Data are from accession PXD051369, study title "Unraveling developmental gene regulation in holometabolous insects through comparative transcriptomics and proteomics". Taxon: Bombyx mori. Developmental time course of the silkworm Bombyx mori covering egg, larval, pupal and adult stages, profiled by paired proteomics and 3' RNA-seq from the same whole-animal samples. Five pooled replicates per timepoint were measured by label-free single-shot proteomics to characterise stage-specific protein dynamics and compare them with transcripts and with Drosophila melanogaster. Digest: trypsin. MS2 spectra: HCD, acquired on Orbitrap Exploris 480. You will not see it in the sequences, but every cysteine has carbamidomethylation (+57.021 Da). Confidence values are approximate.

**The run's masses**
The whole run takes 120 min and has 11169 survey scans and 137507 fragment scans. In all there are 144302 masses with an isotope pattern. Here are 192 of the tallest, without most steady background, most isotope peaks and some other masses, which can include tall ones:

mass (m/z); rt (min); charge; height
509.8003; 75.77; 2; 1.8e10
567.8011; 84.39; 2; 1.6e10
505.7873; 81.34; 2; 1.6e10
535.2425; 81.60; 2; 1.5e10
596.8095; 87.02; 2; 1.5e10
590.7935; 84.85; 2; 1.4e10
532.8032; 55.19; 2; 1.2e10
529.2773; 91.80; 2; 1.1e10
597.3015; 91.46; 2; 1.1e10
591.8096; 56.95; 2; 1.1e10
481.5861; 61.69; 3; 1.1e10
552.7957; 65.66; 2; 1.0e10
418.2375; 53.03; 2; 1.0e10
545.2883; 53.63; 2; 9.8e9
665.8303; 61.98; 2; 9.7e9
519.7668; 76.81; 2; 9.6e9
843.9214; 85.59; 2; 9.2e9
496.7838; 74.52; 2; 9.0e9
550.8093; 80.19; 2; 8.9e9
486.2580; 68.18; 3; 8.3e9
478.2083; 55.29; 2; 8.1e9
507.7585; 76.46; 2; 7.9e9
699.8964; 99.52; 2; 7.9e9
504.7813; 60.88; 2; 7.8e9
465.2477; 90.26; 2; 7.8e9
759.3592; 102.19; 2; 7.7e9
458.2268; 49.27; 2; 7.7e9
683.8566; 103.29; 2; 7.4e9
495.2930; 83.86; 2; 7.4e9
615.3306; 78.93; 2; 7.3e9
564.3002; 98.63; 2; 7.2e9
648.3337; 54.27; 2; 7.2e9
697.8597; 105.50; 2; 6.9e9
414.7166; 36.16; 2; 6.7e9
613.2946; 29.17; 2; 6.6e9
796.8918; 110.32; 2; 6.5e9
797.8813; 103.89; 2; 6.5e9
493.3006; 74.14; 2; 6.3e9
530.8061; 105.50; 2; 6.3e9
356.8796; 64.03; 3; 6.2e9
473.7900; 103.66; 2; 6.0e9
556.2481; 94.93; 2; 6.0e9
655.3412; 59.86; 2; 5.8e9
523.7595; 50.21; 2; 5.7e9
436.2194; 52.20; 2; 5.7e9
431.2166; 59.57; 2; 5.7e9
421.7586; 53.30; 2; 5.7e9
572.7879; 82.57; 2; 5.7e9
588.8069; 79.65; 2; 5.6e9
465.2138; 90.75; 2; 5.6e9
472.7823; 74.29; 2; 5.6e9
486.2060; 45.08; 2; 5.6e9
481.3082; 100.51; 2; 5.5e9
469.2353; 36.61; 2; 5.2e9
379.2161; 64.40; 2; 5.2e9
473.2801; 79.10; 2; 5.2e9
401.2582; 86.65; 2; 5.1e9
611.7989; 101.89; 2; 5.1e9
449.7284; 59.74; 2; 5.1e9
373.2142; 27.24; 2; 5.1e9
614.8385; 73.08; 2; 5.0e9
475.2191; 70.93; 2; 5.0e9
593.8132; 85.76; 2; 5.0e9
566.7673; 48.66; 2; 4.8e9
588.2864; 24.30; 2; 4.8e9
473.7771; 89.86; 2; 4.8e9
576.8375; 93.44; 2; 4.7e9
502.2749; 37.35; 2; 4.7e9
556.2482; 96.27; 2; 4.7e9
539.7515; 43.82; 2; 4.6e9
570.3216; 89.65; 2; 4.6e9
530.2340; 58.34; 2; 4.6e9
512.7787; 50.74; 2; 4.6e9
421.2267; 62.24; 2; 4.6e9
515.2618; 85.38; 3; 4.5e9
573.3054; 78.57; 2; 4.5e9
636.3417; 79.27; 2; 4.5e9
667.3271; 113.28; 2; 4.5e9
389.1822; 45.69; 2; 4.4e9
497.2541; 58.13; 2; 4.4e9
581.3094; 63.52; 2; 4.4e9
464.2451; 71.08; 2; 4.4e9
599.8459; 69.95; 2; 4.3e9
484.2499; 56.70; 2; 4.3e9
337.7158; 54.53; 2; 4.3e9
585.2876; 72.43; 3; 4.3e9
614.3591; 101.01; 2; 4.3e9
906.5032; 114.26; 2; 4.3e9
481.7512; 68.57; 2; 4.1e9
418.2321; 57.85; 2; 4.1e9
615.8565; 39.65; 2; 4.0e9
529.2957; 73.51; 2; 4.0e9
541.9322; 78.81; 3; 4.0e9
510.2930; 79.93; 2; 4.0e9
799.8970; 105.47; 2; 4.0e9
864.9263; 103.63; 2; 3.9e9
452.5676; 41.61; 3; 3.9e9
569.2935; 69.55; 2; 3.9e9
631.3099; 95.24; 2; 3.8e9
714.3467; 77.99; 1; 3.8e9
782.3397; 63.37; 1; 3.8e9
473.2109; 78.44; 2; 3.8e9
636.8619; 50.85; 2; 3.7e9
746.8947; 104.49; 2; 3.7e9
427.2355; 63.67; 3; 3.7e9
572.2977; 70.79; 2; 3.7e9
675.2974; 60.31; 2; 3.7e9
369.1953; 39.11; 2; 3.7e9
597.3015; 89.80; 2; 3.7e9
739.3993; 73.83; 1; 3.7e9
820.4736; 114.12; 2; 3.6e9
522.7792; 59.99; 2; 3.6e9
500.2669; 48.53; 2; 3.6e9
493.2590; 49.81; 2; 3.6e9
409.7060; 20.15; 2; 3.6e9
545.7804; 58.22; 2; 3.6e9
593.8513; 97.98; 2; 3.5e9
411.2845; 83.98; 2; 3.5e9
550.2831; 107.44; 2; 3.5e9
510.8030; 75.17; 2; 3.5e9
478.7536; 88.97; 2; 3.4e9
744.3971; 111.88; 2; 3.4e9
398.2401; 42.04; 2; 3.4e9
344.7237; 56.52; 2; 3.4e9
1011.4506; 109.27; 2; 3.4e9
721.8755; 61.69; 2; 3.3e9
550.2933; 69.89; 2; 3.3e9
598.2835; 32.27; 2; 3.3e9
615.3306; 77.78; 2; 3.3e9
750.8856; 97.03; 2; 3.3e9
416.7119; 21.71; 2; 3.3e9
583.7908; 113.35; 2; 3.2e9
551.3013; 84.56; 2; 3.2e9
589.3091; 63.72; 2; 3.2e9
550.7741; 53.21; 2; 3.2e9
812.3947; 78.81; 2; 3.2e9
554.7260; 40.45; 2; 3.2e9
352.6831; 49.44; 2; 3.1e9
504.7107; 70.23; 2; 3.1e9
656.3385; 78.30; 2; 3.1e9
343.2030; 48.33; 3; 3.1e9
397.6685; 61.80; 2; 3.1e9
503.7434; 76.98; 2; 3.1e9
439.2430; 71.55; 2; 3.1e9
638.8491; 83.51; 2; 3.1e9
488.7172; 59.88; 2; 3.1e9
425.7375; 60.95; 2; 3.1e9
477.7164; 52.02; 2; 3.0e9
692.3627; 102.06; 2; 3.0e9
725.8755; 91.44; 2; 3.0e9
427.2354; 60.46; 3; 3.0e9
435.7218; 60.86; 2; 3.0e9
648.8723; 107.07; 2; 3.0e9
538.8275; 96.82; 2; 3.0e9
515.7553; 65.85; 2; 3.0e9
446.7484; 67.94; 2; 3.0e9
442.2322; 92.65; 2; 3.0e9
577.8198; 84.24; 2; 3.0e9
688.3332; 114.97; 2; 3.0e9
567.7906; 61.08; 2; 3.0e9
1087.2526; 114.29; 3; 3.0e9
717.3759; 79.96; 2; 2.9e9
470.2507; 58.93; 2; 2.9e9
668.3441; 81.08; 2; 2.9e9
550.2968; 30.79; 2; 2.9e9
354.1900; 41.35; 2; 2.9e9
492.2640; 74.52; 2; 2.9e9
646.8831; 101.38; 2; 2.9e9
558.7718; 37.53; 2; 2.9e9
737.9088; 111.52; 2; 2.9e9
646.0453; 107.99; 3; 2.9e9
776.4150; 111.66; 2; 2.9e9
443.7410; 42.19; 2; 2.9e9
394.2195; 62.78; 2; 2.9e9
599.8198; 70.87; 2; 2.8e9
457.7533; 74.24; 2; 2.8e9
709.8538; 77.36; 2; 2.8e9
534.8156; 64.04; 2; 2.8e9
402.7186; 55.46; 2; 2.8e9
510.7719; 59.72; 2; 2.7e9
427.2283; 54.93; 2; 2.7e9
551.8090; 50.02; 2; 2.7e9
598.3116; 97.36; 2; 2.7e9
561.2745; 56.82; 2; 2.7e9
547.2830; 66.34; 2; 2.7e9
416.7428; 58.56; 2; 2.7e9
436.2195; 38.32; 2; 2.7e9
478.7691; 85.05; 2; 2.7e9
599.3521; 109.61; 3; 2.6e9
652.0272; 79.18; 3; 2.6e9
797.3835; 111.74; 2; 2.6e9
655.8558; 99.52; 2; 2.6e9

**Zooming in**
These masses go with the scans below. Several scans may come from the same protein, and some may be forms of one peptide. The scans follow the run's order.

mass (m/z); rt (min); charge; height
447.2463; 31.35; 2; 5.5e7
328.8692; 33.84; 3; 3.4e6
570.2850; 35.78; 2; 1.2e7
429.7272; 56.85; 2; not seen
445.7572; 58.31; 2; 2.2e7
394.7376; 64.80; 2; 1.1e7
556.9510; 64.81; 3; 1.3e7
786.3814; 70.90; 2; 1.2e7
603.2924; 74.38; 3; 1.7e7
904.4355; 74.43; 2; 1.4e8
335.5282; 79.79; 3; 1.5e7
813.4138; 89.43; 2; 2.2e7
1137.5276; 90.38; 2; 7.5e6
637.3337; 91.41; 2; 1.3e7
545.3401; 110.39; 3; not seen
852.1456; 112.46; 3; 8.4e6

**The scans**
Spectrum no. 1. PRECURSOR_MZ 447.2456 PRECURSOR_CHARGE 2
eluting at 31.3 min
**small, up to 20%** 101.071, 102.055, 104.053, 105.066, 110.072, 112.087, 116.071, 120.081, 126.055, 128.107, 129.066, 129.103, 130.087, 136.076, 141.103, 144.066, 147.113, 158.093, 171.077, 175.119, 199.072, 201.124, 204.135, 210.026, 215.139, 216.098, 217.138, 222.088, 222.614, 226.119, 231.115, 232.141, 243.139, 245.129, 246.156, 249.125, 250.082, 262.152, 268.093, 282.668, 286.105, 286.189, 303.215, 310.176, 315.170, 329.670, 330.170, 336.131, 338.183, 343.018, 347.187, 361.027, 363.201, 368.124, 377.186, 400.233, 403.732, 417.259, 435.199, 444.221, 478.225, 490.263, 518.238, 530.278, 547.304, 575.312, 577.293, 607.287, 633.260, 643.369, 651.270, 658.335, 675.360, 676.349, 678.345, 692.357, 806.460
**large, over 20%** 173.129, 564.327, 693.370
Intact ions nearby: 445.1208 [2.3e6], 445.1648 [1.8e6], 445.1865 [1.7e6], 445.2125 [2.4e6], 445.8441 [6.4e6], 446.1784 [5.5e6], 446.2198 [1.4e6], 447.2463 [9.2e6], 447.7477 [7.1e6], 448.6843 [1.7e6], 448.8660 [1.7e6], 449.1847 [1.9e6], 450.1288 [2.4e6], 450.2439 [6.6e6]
Peaks accounted for: 175.119 y1; 303.215 y2; 417.259 y3; 564.327 y4; 282.668 y4^2; 693.370 y5; 347.187 y5^2; 806.460 y6; 403.732 y6^2; 201.124 b2; 330.170 b3; 158.093 y1-NH3; 286.189 y2-NH3; 400.233 y3-NH3; 547.304 y4-NH3; 675.360 y5-H2O; 676.349 y5-NH3; 338.183 y5-H2O^2; 173.129 a2; 102.055 imm. E; 112.087 imm. R-NH3; 120.081 imm. F
Peptide: SIEFNKR, probability 0.99
Protein: Putative cuticle protein (BmorCPR9, C0H6K0)

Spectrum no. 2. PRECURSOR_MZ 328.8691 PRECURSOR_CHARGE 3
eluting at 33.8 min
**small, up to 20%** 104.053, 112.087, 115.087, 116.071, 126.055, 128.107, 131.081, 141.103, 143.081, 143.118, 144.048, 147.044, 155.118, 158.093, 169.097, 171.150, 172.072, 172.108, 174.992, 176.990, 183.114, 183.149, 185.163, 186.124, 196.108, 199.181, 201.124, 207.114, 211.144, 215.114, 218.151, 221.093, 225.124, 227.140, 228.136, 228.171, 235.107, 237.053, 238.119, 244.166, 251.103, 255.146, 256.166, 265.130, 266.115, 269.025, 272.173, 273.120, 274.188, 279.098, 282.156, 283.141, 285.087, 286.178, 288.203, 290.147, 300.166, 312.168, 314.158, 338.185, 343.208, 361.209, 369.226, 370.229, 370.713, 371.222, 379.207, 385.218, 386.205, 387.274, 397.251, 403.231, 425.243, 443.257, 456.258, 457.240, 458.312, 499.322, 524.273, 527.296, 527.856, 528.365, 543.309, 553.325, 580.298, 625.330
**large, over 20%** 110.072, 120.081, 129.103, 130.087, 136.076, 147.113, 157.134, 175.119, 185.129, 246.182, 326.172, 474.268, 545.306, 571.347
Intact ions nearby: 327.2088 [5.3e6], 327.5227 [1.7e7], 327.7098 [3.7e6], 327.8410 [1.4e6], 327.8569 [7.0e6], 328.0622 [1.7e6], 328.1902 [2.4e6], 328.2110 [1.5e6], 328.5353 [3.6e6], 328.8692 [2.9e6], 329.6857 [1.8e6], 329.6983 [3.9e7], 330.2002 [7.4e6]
Peaks accounted for: 175.119 y1; 274.188 y2; 387.274 y3; 458.312 y4; 186.124 b2; 385.218 b5; 456.258 b6; 527.296 b7; 158.093 y1-NH3; 169.097 b2-NH3; 255.146 b7-H2O^2; 112.087 imm. R-NH3
Peptide: KGGAAAAALVR, probability 0.70 / INGKPLDVK isolated at M+1, probability 0.10
Another sequence also explains some of the peaks.
Protein: Nucleoporin Nup133/Nup155-like N-terminal domain-containing protein (A0A8R2R3M0), if the peptide is right

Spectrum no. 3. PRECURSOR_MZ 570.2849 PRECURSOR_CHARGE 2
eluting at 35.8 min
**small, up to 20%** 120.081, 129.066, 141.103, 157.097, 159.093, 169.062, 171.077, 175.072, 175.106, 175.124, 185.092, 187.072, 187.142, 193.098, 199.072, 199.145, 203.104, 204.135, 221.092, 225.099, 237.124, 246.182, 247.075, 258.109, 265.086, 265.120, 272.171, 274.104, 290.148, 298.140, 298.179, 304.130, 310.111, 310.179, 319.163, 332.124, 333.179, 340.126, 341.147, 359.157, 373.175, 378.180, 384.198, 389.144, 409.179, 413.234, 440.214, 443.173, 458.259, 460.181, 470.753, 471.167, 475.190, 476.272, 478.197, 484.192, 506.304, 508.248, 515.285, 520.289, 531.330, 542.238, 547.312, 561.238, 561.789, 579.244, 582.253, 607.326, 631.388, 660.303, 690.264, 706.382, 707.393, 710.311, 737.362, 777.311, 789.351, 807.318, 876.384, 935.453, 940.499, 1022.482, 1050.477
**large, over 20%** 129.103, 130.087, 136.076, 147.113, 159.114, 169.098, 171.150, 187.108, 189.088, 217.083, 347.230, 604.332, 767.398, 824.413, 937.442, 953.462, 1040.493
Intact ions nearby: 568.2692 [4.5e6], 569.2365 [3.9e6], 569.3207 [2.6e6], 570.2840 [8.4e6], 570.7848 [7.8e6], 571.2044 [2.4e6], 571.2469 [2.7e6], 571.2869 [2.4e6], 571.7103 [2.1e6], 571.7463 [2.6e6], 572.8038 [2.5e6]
Peaks accounted for: 147.113 y1; 246.182 y2; 347.230 y3; 476.272 y4; 547.312 y5; 604.332 y6; 767.398 y7; 384.198 y7^2; 824.413 y8; 953.462 y9; 1040.493 y10; 187.108 b2; 373.175 b4; 129.103 y1-H2O; 130.087 y1-NH3; 458.259 y4-H2O; 935.453 y9-H2O; 1022.482 y10-H2O; 169.098 b2-H2O; 298.140 b3-H2O; 876.384 b9-H2O; 159.114 a2; 129.066 int. GA; 169.062 int. EG-H2O; 187.072 int. EG; 189.088 int. SE-CO; 193.098 int. GY-CO; 199.072 int. SE-H2O; 217.083 int. SE; 221.092 int. GY; 258.109 int. GAE; 274.104 int. SEG; 359.157 int. GAET; 136.076 imm. Y
Peptide: VSEGYGAETVK, probability 0.99
Protein: Larval cuticle protein LCP-22 (LCP22, O02388)

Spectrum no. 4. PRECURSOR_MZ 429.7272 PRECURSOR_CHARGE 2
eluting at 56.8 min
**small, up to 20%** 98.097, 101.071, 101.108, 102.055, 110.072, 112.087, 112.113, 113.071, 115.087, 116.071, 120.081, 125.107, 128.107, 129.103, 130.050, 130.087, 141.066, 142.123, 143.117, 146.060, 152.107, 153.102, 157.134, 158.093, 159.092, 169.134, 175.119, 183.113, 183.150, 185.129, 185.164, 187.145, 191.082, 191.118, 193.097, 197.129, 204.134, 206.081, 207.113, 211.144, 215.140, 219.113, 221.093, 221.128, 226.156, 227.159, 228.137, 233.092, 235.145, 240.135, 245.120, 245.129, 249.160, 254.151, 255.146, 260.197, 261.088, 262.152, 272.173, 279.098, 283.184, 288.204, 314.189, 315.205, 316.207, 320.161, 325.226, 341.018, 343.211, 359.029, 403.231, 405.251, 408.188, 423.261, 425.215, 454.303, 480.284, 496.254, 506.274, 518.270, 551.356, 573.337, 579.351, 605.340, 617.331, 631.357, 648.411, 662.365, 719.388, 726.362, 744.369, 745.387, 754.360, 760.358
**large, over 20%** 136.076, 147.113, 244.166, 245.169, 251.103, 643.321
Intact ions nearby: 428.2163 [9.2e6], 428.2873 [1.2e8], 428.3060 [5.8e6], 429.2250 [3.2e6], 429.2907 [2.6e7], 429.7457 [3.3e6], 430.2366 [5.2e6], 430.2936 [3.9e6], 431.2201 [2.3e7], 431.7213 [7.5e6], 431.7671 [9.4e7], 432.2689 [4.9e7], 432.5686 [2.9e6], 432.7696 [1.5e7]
Peaks accounted for: -
Peptide: no confident match

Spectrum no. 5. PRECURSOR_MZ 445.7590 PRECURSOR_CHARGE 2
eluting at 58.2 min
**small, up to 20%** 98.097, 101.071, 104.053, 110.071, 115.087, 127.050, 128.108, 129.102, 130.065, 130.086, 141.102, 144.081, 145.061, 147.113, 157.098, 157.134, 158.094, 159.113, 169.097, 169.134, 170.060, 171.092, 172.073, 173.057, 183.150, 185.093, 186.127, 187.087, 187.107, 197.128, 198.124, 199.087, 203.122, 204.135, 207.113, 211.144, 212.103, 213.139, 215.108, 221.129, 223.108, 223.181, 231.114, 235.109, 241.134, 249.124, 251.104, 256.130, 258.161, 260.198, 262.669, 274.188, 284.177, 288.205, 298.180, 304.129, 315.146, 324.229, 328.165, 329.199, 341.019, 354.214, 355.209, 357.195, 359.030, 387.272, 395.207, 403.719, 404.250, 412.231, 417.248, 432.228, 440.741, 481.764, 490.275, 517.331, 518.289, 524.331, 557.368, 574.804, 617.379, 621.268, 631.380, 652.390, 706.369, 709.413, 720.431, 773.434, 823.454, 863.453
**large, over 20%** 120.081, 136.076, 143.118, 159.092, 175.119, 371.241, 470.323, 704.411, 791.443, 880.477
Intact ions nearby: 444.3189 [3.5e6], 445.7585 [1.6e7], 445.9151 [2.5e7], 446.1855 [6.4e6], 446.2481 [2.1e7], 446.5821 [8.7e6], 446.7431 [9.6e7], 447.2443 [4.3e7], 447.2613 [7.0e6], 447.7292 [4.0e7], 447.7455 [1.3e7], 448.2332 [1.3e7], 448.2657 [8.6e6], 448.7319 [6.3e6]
Peaks accounted for: 175.119 y1; 274.188 y2; 371.241 y3; 617.379 y5; 704.411 y6; 791.443 y7; 187.107 b2; 158.094 y1-NH3; 354.214 y3-NH3; 773.434 y7-H2O; 169.097 b2-H2O; 256.130 b3-H2O; 159.113 a2; 120.081 imm. F
Peptide: VSSFVPVR, probability 0.99
Protein: Nucleoporin Nup133/Nup155-like N-terminal domain-containing protein (A0A8R2R3M0)

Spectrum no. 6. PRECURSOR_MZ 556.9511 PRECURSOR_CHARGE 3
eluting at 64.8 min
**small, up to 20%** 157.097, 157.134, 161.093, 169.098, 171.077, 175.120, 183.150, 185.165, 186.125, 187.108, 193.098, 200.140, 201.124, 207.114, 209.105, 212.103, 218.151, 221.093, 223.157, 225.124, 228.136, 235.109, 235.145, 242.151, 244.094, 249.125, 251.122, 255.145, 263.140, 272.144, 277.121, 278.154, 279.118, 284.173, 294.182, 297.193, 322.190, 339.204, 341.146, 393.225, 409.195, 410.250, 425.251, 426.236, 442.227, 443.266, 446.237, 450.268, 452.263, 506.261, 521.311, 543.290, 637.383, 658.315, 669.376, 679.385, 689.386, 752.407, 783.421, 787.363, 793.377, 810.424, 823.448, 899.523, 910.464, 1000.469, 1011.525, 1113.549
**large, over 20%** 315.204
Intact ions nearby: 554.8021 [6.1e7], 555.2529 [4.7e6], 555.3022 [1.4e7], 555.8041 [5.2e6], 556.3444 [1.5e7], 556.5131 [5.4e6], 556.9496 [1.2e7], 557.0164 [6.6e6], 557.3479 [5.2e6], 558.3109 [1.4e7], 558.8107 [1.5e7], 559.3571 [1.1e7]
Peaks accounted for: 175.120 y1; 446.237 y4; 543.290 y5; 272.144 y5^2; 658.315 y6; 787.363 y7; 1000.469 y9; 1113.549 y10; 235.109 b2; 669.376 b6; 783.421 b7; 1011.525 b9; 506.261 b9^2; 255.145 y2-NH3; 263.140 y5-H2O^2; 207.114 a2
Peptide: YAIAHINVEDPSSPR, probability 0.99
Protein: Nucleoporin Nup133/Nup155-like N-terminal domain-containing protein (A0A8R2R3M0)
Probably mixed in: VGYEEFPNEFTSADGKPAHK, 4+, precursor 556.51. Ions: 157.097 b2; 284.173 y2; 452.263 y4; 637.383 y6; 752.407 y7; 823.448 y8

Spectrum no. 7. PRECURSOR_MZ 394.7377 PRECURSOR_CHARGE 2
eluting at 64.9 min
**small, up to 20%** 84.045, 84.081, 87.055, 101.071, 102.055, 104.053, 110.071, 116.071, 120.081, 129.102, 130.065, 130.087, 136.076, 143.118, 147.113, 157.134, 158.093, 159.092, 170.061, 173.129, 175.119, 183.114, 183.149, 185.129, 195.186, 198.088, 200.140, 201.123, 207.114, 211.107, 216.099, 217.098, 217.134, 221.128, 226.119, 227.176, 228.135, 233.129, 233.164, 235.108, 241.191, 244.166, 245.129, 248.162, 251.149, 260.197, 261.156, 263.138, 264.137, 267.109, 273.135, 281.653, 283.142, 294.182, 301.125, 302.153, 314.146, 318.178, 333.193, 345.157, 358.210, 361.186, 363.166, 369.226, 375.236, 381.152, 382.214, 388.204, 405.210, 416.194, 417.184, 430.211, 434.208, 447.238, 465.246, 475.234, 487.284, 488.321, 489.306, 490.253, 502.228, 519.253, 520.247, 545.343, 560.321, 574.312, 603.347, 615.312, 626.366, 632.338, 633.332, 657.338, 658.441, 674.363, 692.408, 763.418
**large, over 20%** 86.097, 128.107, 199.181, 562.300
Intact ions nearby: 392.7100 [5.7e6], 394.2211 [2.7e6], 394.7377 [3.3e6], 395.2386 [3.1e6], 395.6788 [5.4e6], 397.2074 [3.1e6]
Peaks accounted for: 147.113 y1; 261.156 y2; 318.178 y3; 465.246 y4; 233.129 y4^2; 562.300 y5; 281.653 y5^2; 227.176 b2; 129.102 y1-H2O; 130.087 y1-NH3; 447.238 y4-H2O; 199.181 a2; 217.134 int. PF-CO; 245.129 int. PF; 302.153 int. PFG; 416.194 int. PFGN; 84.081 imm. K-NH3; 86.097 imm. L/I; 87.055 imm. N; 120.081 imm. F
Peptide: LLPFGNK, probability 0.95
Protein: Nucleoporin Nup133/Nup155-like N-terminal domain-containing protein (A0A8R2R3M0)

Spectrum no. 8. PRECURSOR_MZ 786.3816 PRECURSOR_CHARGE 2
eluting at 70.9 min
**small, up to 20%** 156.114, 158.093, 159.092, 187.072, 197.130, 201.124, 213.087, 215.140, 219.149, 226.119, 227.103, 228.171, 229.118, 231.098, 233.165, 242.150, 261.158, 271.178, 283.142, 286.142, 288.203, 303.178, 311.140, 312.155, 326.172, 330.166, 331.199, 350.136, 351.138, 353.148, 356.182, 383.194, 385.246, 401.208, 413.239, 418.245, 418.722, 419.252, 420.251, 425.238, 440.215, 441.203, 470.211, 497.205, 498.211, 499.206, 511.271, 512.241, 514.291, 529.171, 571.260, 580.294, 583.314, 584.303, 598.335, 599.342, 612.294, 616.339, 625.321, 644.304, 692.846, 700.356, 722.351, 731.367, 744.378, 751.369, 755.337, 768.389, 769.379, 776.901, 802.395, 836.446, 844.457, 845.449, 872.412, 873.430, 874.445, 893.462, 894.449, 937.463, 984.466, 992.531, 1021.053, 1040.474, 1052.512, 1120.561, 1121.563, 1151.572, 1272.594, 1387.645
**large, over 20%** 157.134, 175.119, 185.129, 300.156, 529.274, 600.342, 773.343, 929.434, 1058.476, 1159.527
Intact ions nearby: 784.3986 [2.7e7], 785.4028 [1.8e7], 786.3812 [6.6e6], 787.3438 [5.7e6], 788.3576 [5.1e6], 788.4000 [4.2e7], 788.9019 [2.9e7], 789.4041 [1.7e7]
Peaks accounted for: 175.119 y1; 303.178 y2; 529.274 y4; 644.304 y5; 773.343 y6; 872.412 y7; 929.434 y8; 1058.476 y9; 1159.527 y10; 1272.594 y11; 1387.645 y12; 185.129 b2; 300.156 b3; 413.239 b4; 514.291 b5; 700.356 b7; 158.093 y1-NH3; 511.271 y4-H2O; 512.241 y4-NH3; 755.337 y6-H2O; 1040.474 y9-H2O; 571.260 y10-H2O^2; 625.321 b6-H2O; 157.134 a2; 385.246 a4; 187.072 int. EG; 197.130 int. LT-H2O; 201.124 int. LD-CO; 213.087 int. DP; 215.140 int. LT; 227.103 int. PE; 229.118 int. LD; 231.098 int. TE; 286.142 int. EGV; 312.155 int. DLT-H2O; 330.166 int. DLT; 441.203 int. VEDP
Peptide: ALDLTEGVEDPEQR, probability 0.99
Protein: Nucleoporin Nup133/Nup155-like N-terminal domain-containing protein (A0A8R2R3M0)

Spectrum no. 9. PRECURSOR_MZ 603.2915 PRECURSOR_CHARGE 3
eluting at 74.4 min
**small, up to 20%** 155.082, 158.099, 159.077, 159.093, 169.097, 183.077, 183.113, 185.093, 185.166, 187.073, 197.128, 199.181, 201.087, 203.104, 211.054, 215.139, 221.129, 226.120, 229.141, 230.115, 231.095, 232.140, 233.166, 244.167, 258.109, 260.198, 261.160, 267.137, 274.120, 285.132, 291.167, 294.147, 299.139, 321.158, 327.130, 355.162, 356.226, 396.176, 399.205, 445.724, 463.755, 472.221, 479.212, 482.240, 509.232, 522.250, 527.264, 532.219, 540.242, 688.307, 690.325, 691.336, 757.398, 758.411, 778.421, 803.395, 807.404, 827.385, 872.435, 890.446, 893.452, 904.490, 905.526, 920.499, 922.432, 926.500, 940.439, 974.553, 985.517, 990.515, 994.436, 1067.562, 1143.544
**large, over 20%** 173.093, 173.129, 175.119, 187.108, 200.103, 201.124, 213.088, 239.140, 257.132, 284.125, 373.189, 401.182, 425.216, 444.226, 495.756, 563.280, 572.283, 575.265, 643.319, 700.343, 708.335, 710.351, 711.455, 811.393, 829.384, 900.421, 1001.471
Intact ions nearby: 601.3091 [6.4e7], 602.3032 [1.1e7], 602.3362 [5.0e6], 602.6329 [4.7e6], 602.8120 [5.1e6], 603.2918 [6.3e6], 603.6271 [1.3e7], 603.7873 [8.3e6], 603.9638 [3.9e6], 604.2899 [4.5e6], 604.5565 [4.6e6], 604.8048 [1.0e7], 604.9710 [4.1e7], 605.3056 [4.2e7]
Peaks accounted for: 175.119 y1; 425.216 y3; 572.283 y4; 643.319 y5; 700.343 y6; 829.384 y7; 900.421 y8; 1001.471 y9; 200.103 b2; 540.242 b6; 708.335 b8; 807.404 b9; 321.158 y2-NH3; 183.077 b2-NH3; 690.325 b8-H2O; 890.446 b10-H2O; 226.120 int. GPA; 258.109 int. AEG; 284.125 int. GPE; 355.162 int. EGPA
Peptide: AQGPEGPAVTAEGAFSYR, probability 0.99
Protein: Putative cuticle protein (BmorCPR9, C0H6K0)

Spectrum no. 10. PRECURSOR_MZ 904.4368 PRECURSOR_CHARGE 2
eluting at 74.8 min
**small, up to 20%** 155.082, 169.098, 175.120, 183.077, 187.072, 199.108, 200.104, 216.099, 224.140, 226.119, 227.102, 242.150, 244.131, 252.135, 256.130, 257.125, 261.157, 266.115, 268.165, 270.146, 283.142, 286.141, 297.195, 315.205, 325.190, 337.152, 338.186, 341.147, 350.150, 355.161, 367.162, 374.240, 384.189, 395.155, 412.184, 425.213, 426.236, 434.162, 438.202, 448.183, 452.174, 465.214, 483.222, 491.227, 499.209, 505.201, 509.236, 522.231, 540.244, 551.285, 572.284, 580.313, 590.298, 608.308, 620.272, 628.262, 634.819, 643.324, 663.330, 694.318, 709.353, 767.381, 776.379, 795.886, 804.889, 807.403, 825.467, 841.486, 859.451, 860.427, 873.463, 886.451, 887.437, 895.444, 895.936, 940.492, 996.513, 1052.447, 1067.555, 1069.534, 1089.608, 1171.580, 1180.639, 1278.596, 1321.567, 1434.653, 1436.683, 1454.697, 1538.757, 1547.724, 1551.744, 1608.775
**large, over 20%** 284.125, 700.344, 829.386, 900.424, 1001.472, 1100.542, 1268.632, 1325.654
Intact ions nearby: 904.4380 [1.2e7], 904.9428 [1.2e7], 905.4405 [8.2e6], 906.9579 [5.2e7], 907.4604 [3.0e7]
Same neutral mass as scan 9, at another charge and at about the same time. The peaks in common include that scan's y1, y3, y4, y5, y6, y7, y8 and y9.
Peaks accounted for: 175.120 y1; 338.186 y2; 425.213 y3; 572.284 y4; 643.324 y5; 700.344 y6; 829.386 y7; 900.424 y8; 1001.472 y9; 1100.542 y10; 1171.580 y11; 1268.632 y12; 634.819 y12^2; 1325.654 y13; 663.330 y13^2; 1454.697 y14; 1551.744 y15; 776.379 y15^2; 1608.775 y16; 804.889 y16^2; 200.104 b2; 257.125 b3; 483.222 b5; 540.244 b6; 807.403 b9; 1436.683 y14-H2O; 795.886 y16-H2O^2; 183.077 b2-NH3; 337.152 b4-NH3; 465.214 b5-H2O; 522.231 b6-H2O; 620.272 b7-NH3; 155.082 int. GP; 169.098 int. PA; 187.072 int. EG; 199.108 int. PE-CO; 226.119 int. GPA; 227.102 int. PE; 266.115 int. GPE-H2O; 268.165 int. PAV; 283.142 int. QGP; 284.125 int. GPE; 325.190 int. GPAV; 341.147 int. GPEG; 355.161 int. EGPA; 412.184 int. QGPE; 551.285 int. PEGPAV
Peptide: AQGPEGPAVTAEGAFSYR, probability 0.99
Protein: Putative cuticle protein (BmorCPR9, C0H6K0)

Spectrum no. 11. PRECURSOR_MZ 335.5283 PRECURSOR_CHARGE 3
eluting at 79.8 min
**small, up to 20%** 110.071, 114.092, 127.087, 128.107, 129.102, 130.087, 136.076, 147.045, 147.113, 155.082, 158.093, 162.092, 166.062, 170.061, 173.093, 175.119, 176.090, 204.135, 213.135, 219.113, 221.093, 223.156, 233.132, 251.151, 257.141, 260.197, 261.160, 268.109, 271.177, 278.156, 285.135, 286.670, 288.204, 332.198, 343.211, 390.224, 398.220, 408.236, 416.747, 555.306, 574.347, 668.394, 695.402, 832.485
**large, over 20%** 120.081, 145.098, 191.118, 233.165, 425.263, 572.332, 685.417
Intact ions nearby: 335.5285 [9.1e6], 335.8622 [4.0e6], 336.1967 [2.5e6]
Peaks accounted for: 175.119 y1; 288.204 y2; 425.263 y3; 213.135 y3^2; 572.332 y4; 286.670 y4^2; 685.417 y5; 343.211 y5^2; 832.485 y6; 416.747 y6^2; 173.093 b2; 158.093 y1-NH3; 271.177 y2-NH3; 408.236 y3-NH3; 555.306 y4-NH3; 278.156 y4-NH3^2; 668.394 y5-NH3; 155.082 b2-H2O; 145.098 a2; 191.118 int. AF-CO; 219.113 int. AF; 223.156 int. HL-CO; 233.165 int. FL-CO; 251.151 int. HL; 257.141 int. FH-CO; 261.160 int. FL; 285.135 int. FH; 332.198 int. AFL; 398.220 int. LFH; 110.071 imm. H; 120.081 imm. F
Peptide: TAFLFHLR, probability 0.99
Protein: Nucleoporin Nup133/Nup155-like N-terminal domain-containing protein (A0A8R2R3M0)

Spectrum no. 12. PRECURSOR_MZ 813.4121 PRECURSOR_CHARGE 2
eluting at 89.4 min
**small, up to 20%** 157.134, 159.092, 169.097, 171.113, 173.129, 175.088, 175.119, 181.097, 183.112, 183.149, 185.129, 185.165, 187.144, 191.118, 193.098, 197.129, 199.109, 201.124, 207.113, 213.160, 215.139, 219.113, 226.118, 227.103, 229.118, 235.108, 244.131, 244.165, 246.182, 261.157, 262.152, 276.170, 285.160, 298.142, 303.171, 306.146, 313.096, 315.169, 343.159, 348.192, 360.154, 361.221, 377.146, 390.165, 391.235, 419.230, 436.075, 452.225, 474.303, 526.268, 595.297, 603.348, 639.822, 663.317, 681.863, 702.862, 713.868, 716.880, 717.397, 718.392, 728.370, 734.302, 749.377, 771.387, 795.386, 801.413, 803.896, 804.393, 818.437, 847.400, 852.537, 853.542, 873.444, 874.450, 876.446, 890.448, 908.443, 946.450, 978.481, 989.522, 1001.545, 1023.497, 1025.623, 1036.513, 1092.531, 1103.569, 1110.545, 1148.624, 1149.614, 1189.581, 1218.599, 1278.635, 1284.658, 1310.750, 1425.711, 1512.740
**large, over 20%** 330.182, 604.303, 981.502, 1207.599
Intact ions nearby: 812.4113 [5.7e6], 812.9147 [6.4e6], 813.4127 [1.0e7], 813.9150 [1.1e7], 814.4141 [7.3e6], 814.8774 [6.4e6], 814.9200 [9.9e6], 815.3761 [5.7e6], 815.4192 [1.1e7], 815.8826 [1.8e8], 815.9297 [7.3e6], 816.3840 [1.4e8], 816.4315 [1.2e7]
Peaks accounted for: 175.119 y1; 262.152 y2; 361.221 y3; 474.303 y4; 603.348 y5; 717.397 y6; 818.437 y7; 981.502 y8; 1110.545 y9; 1207.599 y10; 604.303 y10^2; 1278.635 y11; 639.822 y11^2; 1425.711 y12; 1512.740 y13; 201.124 b2; 348.192 b3; 419.230 b4; 801.413 y7-NH3; 1092.531 y9-H2O; 1189.581 y10-H2O; 595.297 y10-H2O^2; 183.112 b2-H2O; 330.182 b3-H2O; 173.129 a2; 391.235 a4; 169.097 int. AP; 185.165 int. LV-CO; 191.118 int. FA-CO; 199.109 int. PE-CO; 207.113 int. SF-CO; 213.160 int. LV; 219.113 int. FA; 227.103 int. PE; 235.108 int. SF; 298.142 int. APE; 306.146 int. SFA; 390.165 int. PEY; 734.302 int. PEYTNE
Peptide: ISFAPEYTNELVSR, probability 0.99
Protein: Ubiquitin carboxyl-terminal hydrolase (A0A8R2R7H0)

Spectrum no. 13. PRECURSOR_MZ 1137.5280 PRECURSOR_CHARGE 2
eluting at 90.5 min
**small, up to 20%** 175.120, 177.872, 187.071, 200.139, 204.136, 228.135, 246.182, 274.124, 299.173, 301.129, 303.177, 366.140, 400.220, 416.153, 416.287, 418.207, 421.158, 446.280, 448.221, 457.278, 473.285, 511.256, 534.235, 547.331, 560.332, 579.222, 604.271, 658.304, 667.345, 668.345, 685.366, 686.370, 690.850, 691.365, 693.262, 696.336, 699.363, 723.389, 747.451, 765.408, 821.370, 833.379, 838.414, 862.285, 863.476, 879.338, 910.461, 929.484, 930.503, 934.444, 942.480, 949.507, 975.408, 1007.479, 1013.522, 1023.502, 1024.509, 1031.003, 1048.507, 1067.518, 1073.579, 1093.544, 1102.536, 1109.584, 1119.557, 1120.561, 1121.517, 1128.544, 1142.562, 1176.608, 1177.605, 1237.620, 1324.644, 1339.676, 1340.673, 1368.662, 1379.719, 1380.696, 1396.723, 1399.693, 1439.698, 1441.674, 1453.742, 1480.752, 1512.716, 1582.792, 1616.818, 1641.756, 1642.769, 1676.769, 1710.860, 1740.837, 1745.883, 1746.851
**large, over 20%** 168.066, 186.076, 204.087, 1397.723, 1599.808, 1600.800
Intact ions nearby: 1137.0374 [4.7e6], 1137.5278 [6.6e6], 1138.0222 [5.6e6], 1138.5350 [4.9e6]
Peaks accounted for: 175.120 y1; 303.177 y2; 473.285 y4; 942.480 y8; 1013.522 y9; 1142.562 y10; 1368.662 y12; 1439.698 y13; 1641.756 y15; 821.370 y15^2; 1740.837 y16; 274.124 b2; 421.158 b3; 534.235 b4; 1128.544 precursor-H2O^2; 1642.769 y15 M+1
Peptide: LCM(+15.99)LVSDAPEEAPAWDAVQR, probability 0.90
Protein: Nucleoporin Nup133/Nup155-like N-terminal domain-containing protein (A0A8R2R3M0)

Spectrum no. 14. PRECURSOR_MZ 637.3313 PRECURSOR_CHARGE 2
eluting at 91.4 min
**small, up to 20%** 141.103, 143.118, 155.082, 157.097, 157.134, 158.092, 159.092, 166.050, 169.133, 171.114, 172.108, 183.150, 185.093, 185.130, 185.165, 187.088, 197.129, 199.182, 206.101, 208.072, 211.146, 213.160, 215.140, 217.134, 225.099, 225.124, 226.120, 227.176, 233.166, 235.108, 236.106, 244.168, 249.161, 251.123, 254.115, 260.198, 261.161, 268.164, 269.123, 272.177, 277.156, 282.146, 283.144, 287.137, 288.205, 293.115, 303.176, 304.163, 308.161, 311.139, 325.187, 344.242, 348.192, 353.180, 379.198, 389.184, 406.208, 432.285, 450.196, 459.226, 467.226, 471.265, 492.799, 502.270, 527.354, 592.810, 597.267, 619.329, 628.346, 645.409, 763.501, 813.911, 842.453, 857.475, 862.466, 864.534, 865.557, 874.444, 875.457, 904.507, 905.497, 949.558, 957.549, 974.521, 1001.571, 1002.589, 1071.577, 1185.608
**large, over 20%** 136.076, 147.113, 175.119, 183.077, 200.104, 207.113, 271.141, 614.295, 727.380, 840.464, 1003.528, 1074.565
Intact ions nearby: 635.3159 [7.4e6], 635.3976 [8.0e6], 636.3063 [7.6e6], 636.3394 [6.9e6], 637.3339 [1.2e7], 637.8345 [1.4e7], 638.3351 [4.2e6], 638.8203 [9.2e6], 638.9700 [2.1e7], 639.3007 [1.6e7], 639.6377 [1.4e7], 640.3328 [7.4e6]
Peaks accounted for: 175.119 y1; 304.163 y2; 467.226 y3; 614.295 y4; 727.380 y5; 840.464 y6; 1003.528 y7; 502.270 y7^2; 1074.565 y8; 200.104 b2; 271.141 b3; 158.092 y1-NH3; 287.137 y2-NH3; 450.196 y3-NH3; 597.267 y4-NH3; 1185.608 y9-NH3; 592.810 y9-H2O^2; 183.077 b2-NH3; 254.115 b3-NH3; 172.108 a2; 199.182 int. LL-CO; 207.113 int. AY-CO; 227.176 int. LL; 233.166 int. LF-CO; 235.108 int. AY; 249.161 int. YL-CO; 261.161 int. LF; 277.156 int. YL; 283.144 int. FY-CO; 293.115 int. YE; 311.139 int. FY; 348.192 int. AYL; 136.076 imm. Y
Peptide: AQAYLLFYER, probability 0.99
Protein: Ubiquitin carboxyl-terminal hydrolase (A0A8R2R7H0)

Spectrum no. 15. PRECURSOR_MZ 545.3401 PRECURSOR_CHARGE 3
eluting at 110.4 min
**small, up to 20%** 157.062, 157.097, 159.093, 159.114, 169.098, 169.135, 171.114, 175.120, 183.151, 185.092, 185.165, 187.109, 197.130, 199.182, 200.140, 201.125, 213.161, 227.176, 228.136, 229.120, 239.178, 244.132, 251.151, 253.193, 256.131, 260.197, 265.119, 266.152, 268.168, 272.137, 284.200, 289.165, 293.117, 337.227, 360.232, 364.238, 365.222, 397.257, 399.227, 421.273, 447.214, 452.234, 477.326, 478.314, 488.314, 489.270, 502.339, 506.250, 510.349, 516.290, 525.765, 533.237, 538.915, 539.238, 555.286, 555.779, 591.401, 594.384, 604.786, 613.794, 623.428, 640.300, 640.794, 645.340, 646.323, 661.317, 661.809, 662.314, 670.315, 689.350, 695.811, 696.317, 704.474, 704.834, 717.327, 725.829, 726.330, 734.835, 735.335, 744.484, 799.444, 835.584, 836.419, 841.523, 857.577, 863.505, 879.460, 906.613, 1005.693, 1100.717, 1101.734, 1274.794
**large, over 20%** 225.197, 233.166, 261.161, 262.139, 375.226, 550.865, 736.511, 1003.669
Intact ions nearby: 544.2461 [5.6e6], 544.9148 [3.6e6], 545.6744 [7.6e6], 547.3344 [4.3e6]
Peaks accounted for: 260.197 y2; 397.257 y3; 510.349 y4; 623.428 y5; 736.511 y6; 835.584 y7; 906.613 y8; 1003.669 y9; 502.339 y9^2; 1100.717 y10; 550.865 y10^2; 594.384 y11^2; 1274.794 y12; 261.161 b2; 360.232 b3; 799.444 b8; 516.290 b5-H2O; 233.166 a2; 157.097 int. SP-CO; 159.114 int. VS-CO; 169.098 int. PA; 171.114 int. AV; 185.092 int. SP; 185.165 int. LV-CO; 187.109 int. VS; 199.182 int. LI-CO; 213.161 int. LV; 227.176 int. LI; 251.151 int. LH; 266.152 int. PPA; 268.168 int. PAV; 284.200 int. AVL; 364.238 int. ILH; 365.222 int. PPAV
Peptide: FLVSSPPAVLILHLK, probability 0.99
Protein: Ubiquitin carboxyl-terminal hydrolase (A0A8R2R7H0)

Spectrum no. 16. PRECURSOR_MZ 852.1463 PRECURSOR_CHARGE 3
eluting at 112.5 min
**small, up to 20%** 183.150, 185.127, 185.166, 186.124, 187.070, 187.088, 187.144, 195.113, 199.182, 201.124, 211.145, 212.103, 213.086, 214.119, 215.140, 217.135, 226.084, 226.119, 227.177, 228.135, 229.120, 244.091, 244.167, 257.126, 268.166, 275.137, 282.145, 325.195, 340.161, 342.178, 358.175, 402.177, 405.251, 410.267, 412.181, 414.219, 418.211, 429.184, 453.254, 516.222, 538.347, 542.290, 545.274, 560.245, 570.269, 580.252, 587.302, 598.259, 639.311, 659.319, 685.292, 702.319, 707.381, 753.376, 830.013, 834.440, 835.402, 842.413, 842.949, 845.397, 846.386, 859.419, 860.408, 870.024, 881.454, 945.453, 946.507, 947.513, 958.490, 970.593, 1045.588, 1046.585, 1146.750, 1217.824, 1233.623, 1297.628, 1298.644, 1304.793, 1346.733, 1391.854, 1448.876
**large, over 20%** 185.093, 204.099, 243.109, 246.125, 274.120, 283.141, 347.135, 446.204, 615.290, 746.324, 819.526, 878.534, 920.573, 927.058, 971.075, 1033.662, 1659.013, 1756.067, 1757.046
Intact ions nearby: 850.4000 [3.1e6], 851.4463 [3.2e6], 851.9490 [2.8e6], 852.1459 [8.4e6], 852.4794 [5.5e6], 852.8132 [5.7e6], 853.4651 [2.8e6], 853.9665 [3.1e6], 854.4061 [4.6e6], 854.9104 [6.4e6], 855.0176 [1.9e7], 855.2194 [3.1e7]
Peaks accounted for: 538.347 y4; 819.526 y7; 410.267 y7^2; 920.573 y8; 1033.662 y9; 1146.750 y10; 1304.793 y12; 1391.854 y13; 1448.876 y14; 1659.013 y16; 830.013 y16^2; 1756.067 y17; 878.534 y17^2; 927.058 y18^2; 970.593 y19^2; 274.120 b2; 402.177 b3; 516.222 b4; 615.290 b5; 702.319 b6; 870.024 y17-NH3^2; 598.259 b5-NH3; 685.292 b6-NH3; 1233.623 b12-NH3; 246.125 a2; 587.302 a5; 183.150 int. PL-CO; 185.093 int. SP; 186.124 int. NV-CO; 187.144 int. LT-CO; 195.113 int. PP; 199.182 int. LL-CO; 211.145 int. PL; 214.119 int. NV; 215.140 int. LT; 227.177 int. LL; 243.109 int. QN; 268.166 int. PLG; 282.145 int. SPP; 342.178 int. QNV; 405.251 int. PPPL
Peptide: SWQNVSPPPLGSSALLTPALHLIR, probability 0.99
Protein: Nucleoporin Nup133/Nup155-like N-terminal domain-containing protein (A0A8R2R3M0)

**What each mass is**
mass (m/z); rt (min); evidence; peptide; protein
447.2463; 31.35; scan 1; SIEFNKR; BmorCPR9
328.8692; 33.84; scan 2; KGGAAAAALVR (uncertain); Nucleoporin Nup133/Nup155-like N-terminal domain-containing protein (A0A8R2R3M0), if the peptide is right
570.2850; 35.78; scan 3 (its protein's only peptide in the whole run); VSEGYGAETVK; LCP22 (rests on one peptide)
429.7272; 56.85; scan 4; no label; -
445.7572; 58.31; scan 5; VSSFVPVR; Nucleoporin Nup133/Nup155-like N-terminal domain-containing protein (A0A8R2R3M0)
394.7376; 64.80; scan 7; LLPFGNK; Nucleoporin Nup133/Nup155-like N-terminal domain-containing protein (A0A8R2R3M0)
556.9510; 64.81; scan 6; YAIAHINVEDPSSPR; Nucleoporin Nup133/Nup155-like N-terminal domain-containing protein (A0A8R2R3M0)
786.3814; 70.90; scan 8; ALDLTEGVEDPEQR; Nucleoporin Nup133/Nup155-like N-terminal domain-containing protein (A0A8R2R3M0)
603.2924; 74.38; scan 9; AQGPEGPAVTAEGAFSYR; BmorCPR9
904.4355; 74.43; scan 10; AQGPEGPAVTAEGAFSYR; BmorCPR9
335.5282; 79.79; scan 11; TAFLFHLR; Nucleoporin Nup133/Nup155-like N-terminal domain-containing protein (A0A8R2R3M0)
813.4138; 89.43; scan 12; ISFAPEYTNELVSR; Ubiquitin carboxyl-terminal hydrolase (A0A8R2R7H0)
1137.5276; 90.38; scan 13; LCM(+15.99)LVSDAPEEAPAWDAVQR; Nucleoporin Nup133/Nup155-like N-terminal domain-containing protein (A0A8R2R3M0)
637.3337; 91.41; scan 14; AQAYLLFYER; Ubiquitin carboxyl-terminal hydrolase (A0A8R2R7H0)
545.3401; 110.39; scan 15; FLVSSPPAVLILHLK; Ubiquitin carboxyl-terminal hydrolase (A0A8R2R7H0)
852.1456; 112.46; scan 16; SWQNVSPPPLGSSALLTPALHLIR; Nucleoporin Nup133/Nup155-like N-terminal domain-containing protein (A0A8R2R3M0)

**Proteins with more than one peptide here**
- Scans 1, 9 and 10: 2 peptides of Putative cuticle protein (BmorCPR9, C0H6K0). These scans cover residues 144-161 and 199-205 of its 232 residues.
- Scans 5, 6, 7, 8, 11, 13 and 16: 7 peptides of Nucleoporin Nup133/Nup155-like N-terminal domain-containing protein (A0A8R2R3M0). These scans cover residues 340-362, 374-380, 483-490, 708-731, 910-929 and 980-993 of its 1090 residues. Scan 2 may belong here too.
- Scans 12, 14 and 15: 3 peptides of Ubiquitin carboxyl-terminal hydrolase (A0A8R2R7H0). These scans cover residues 599-612, 724-738 and 855-864 of its 866 residues.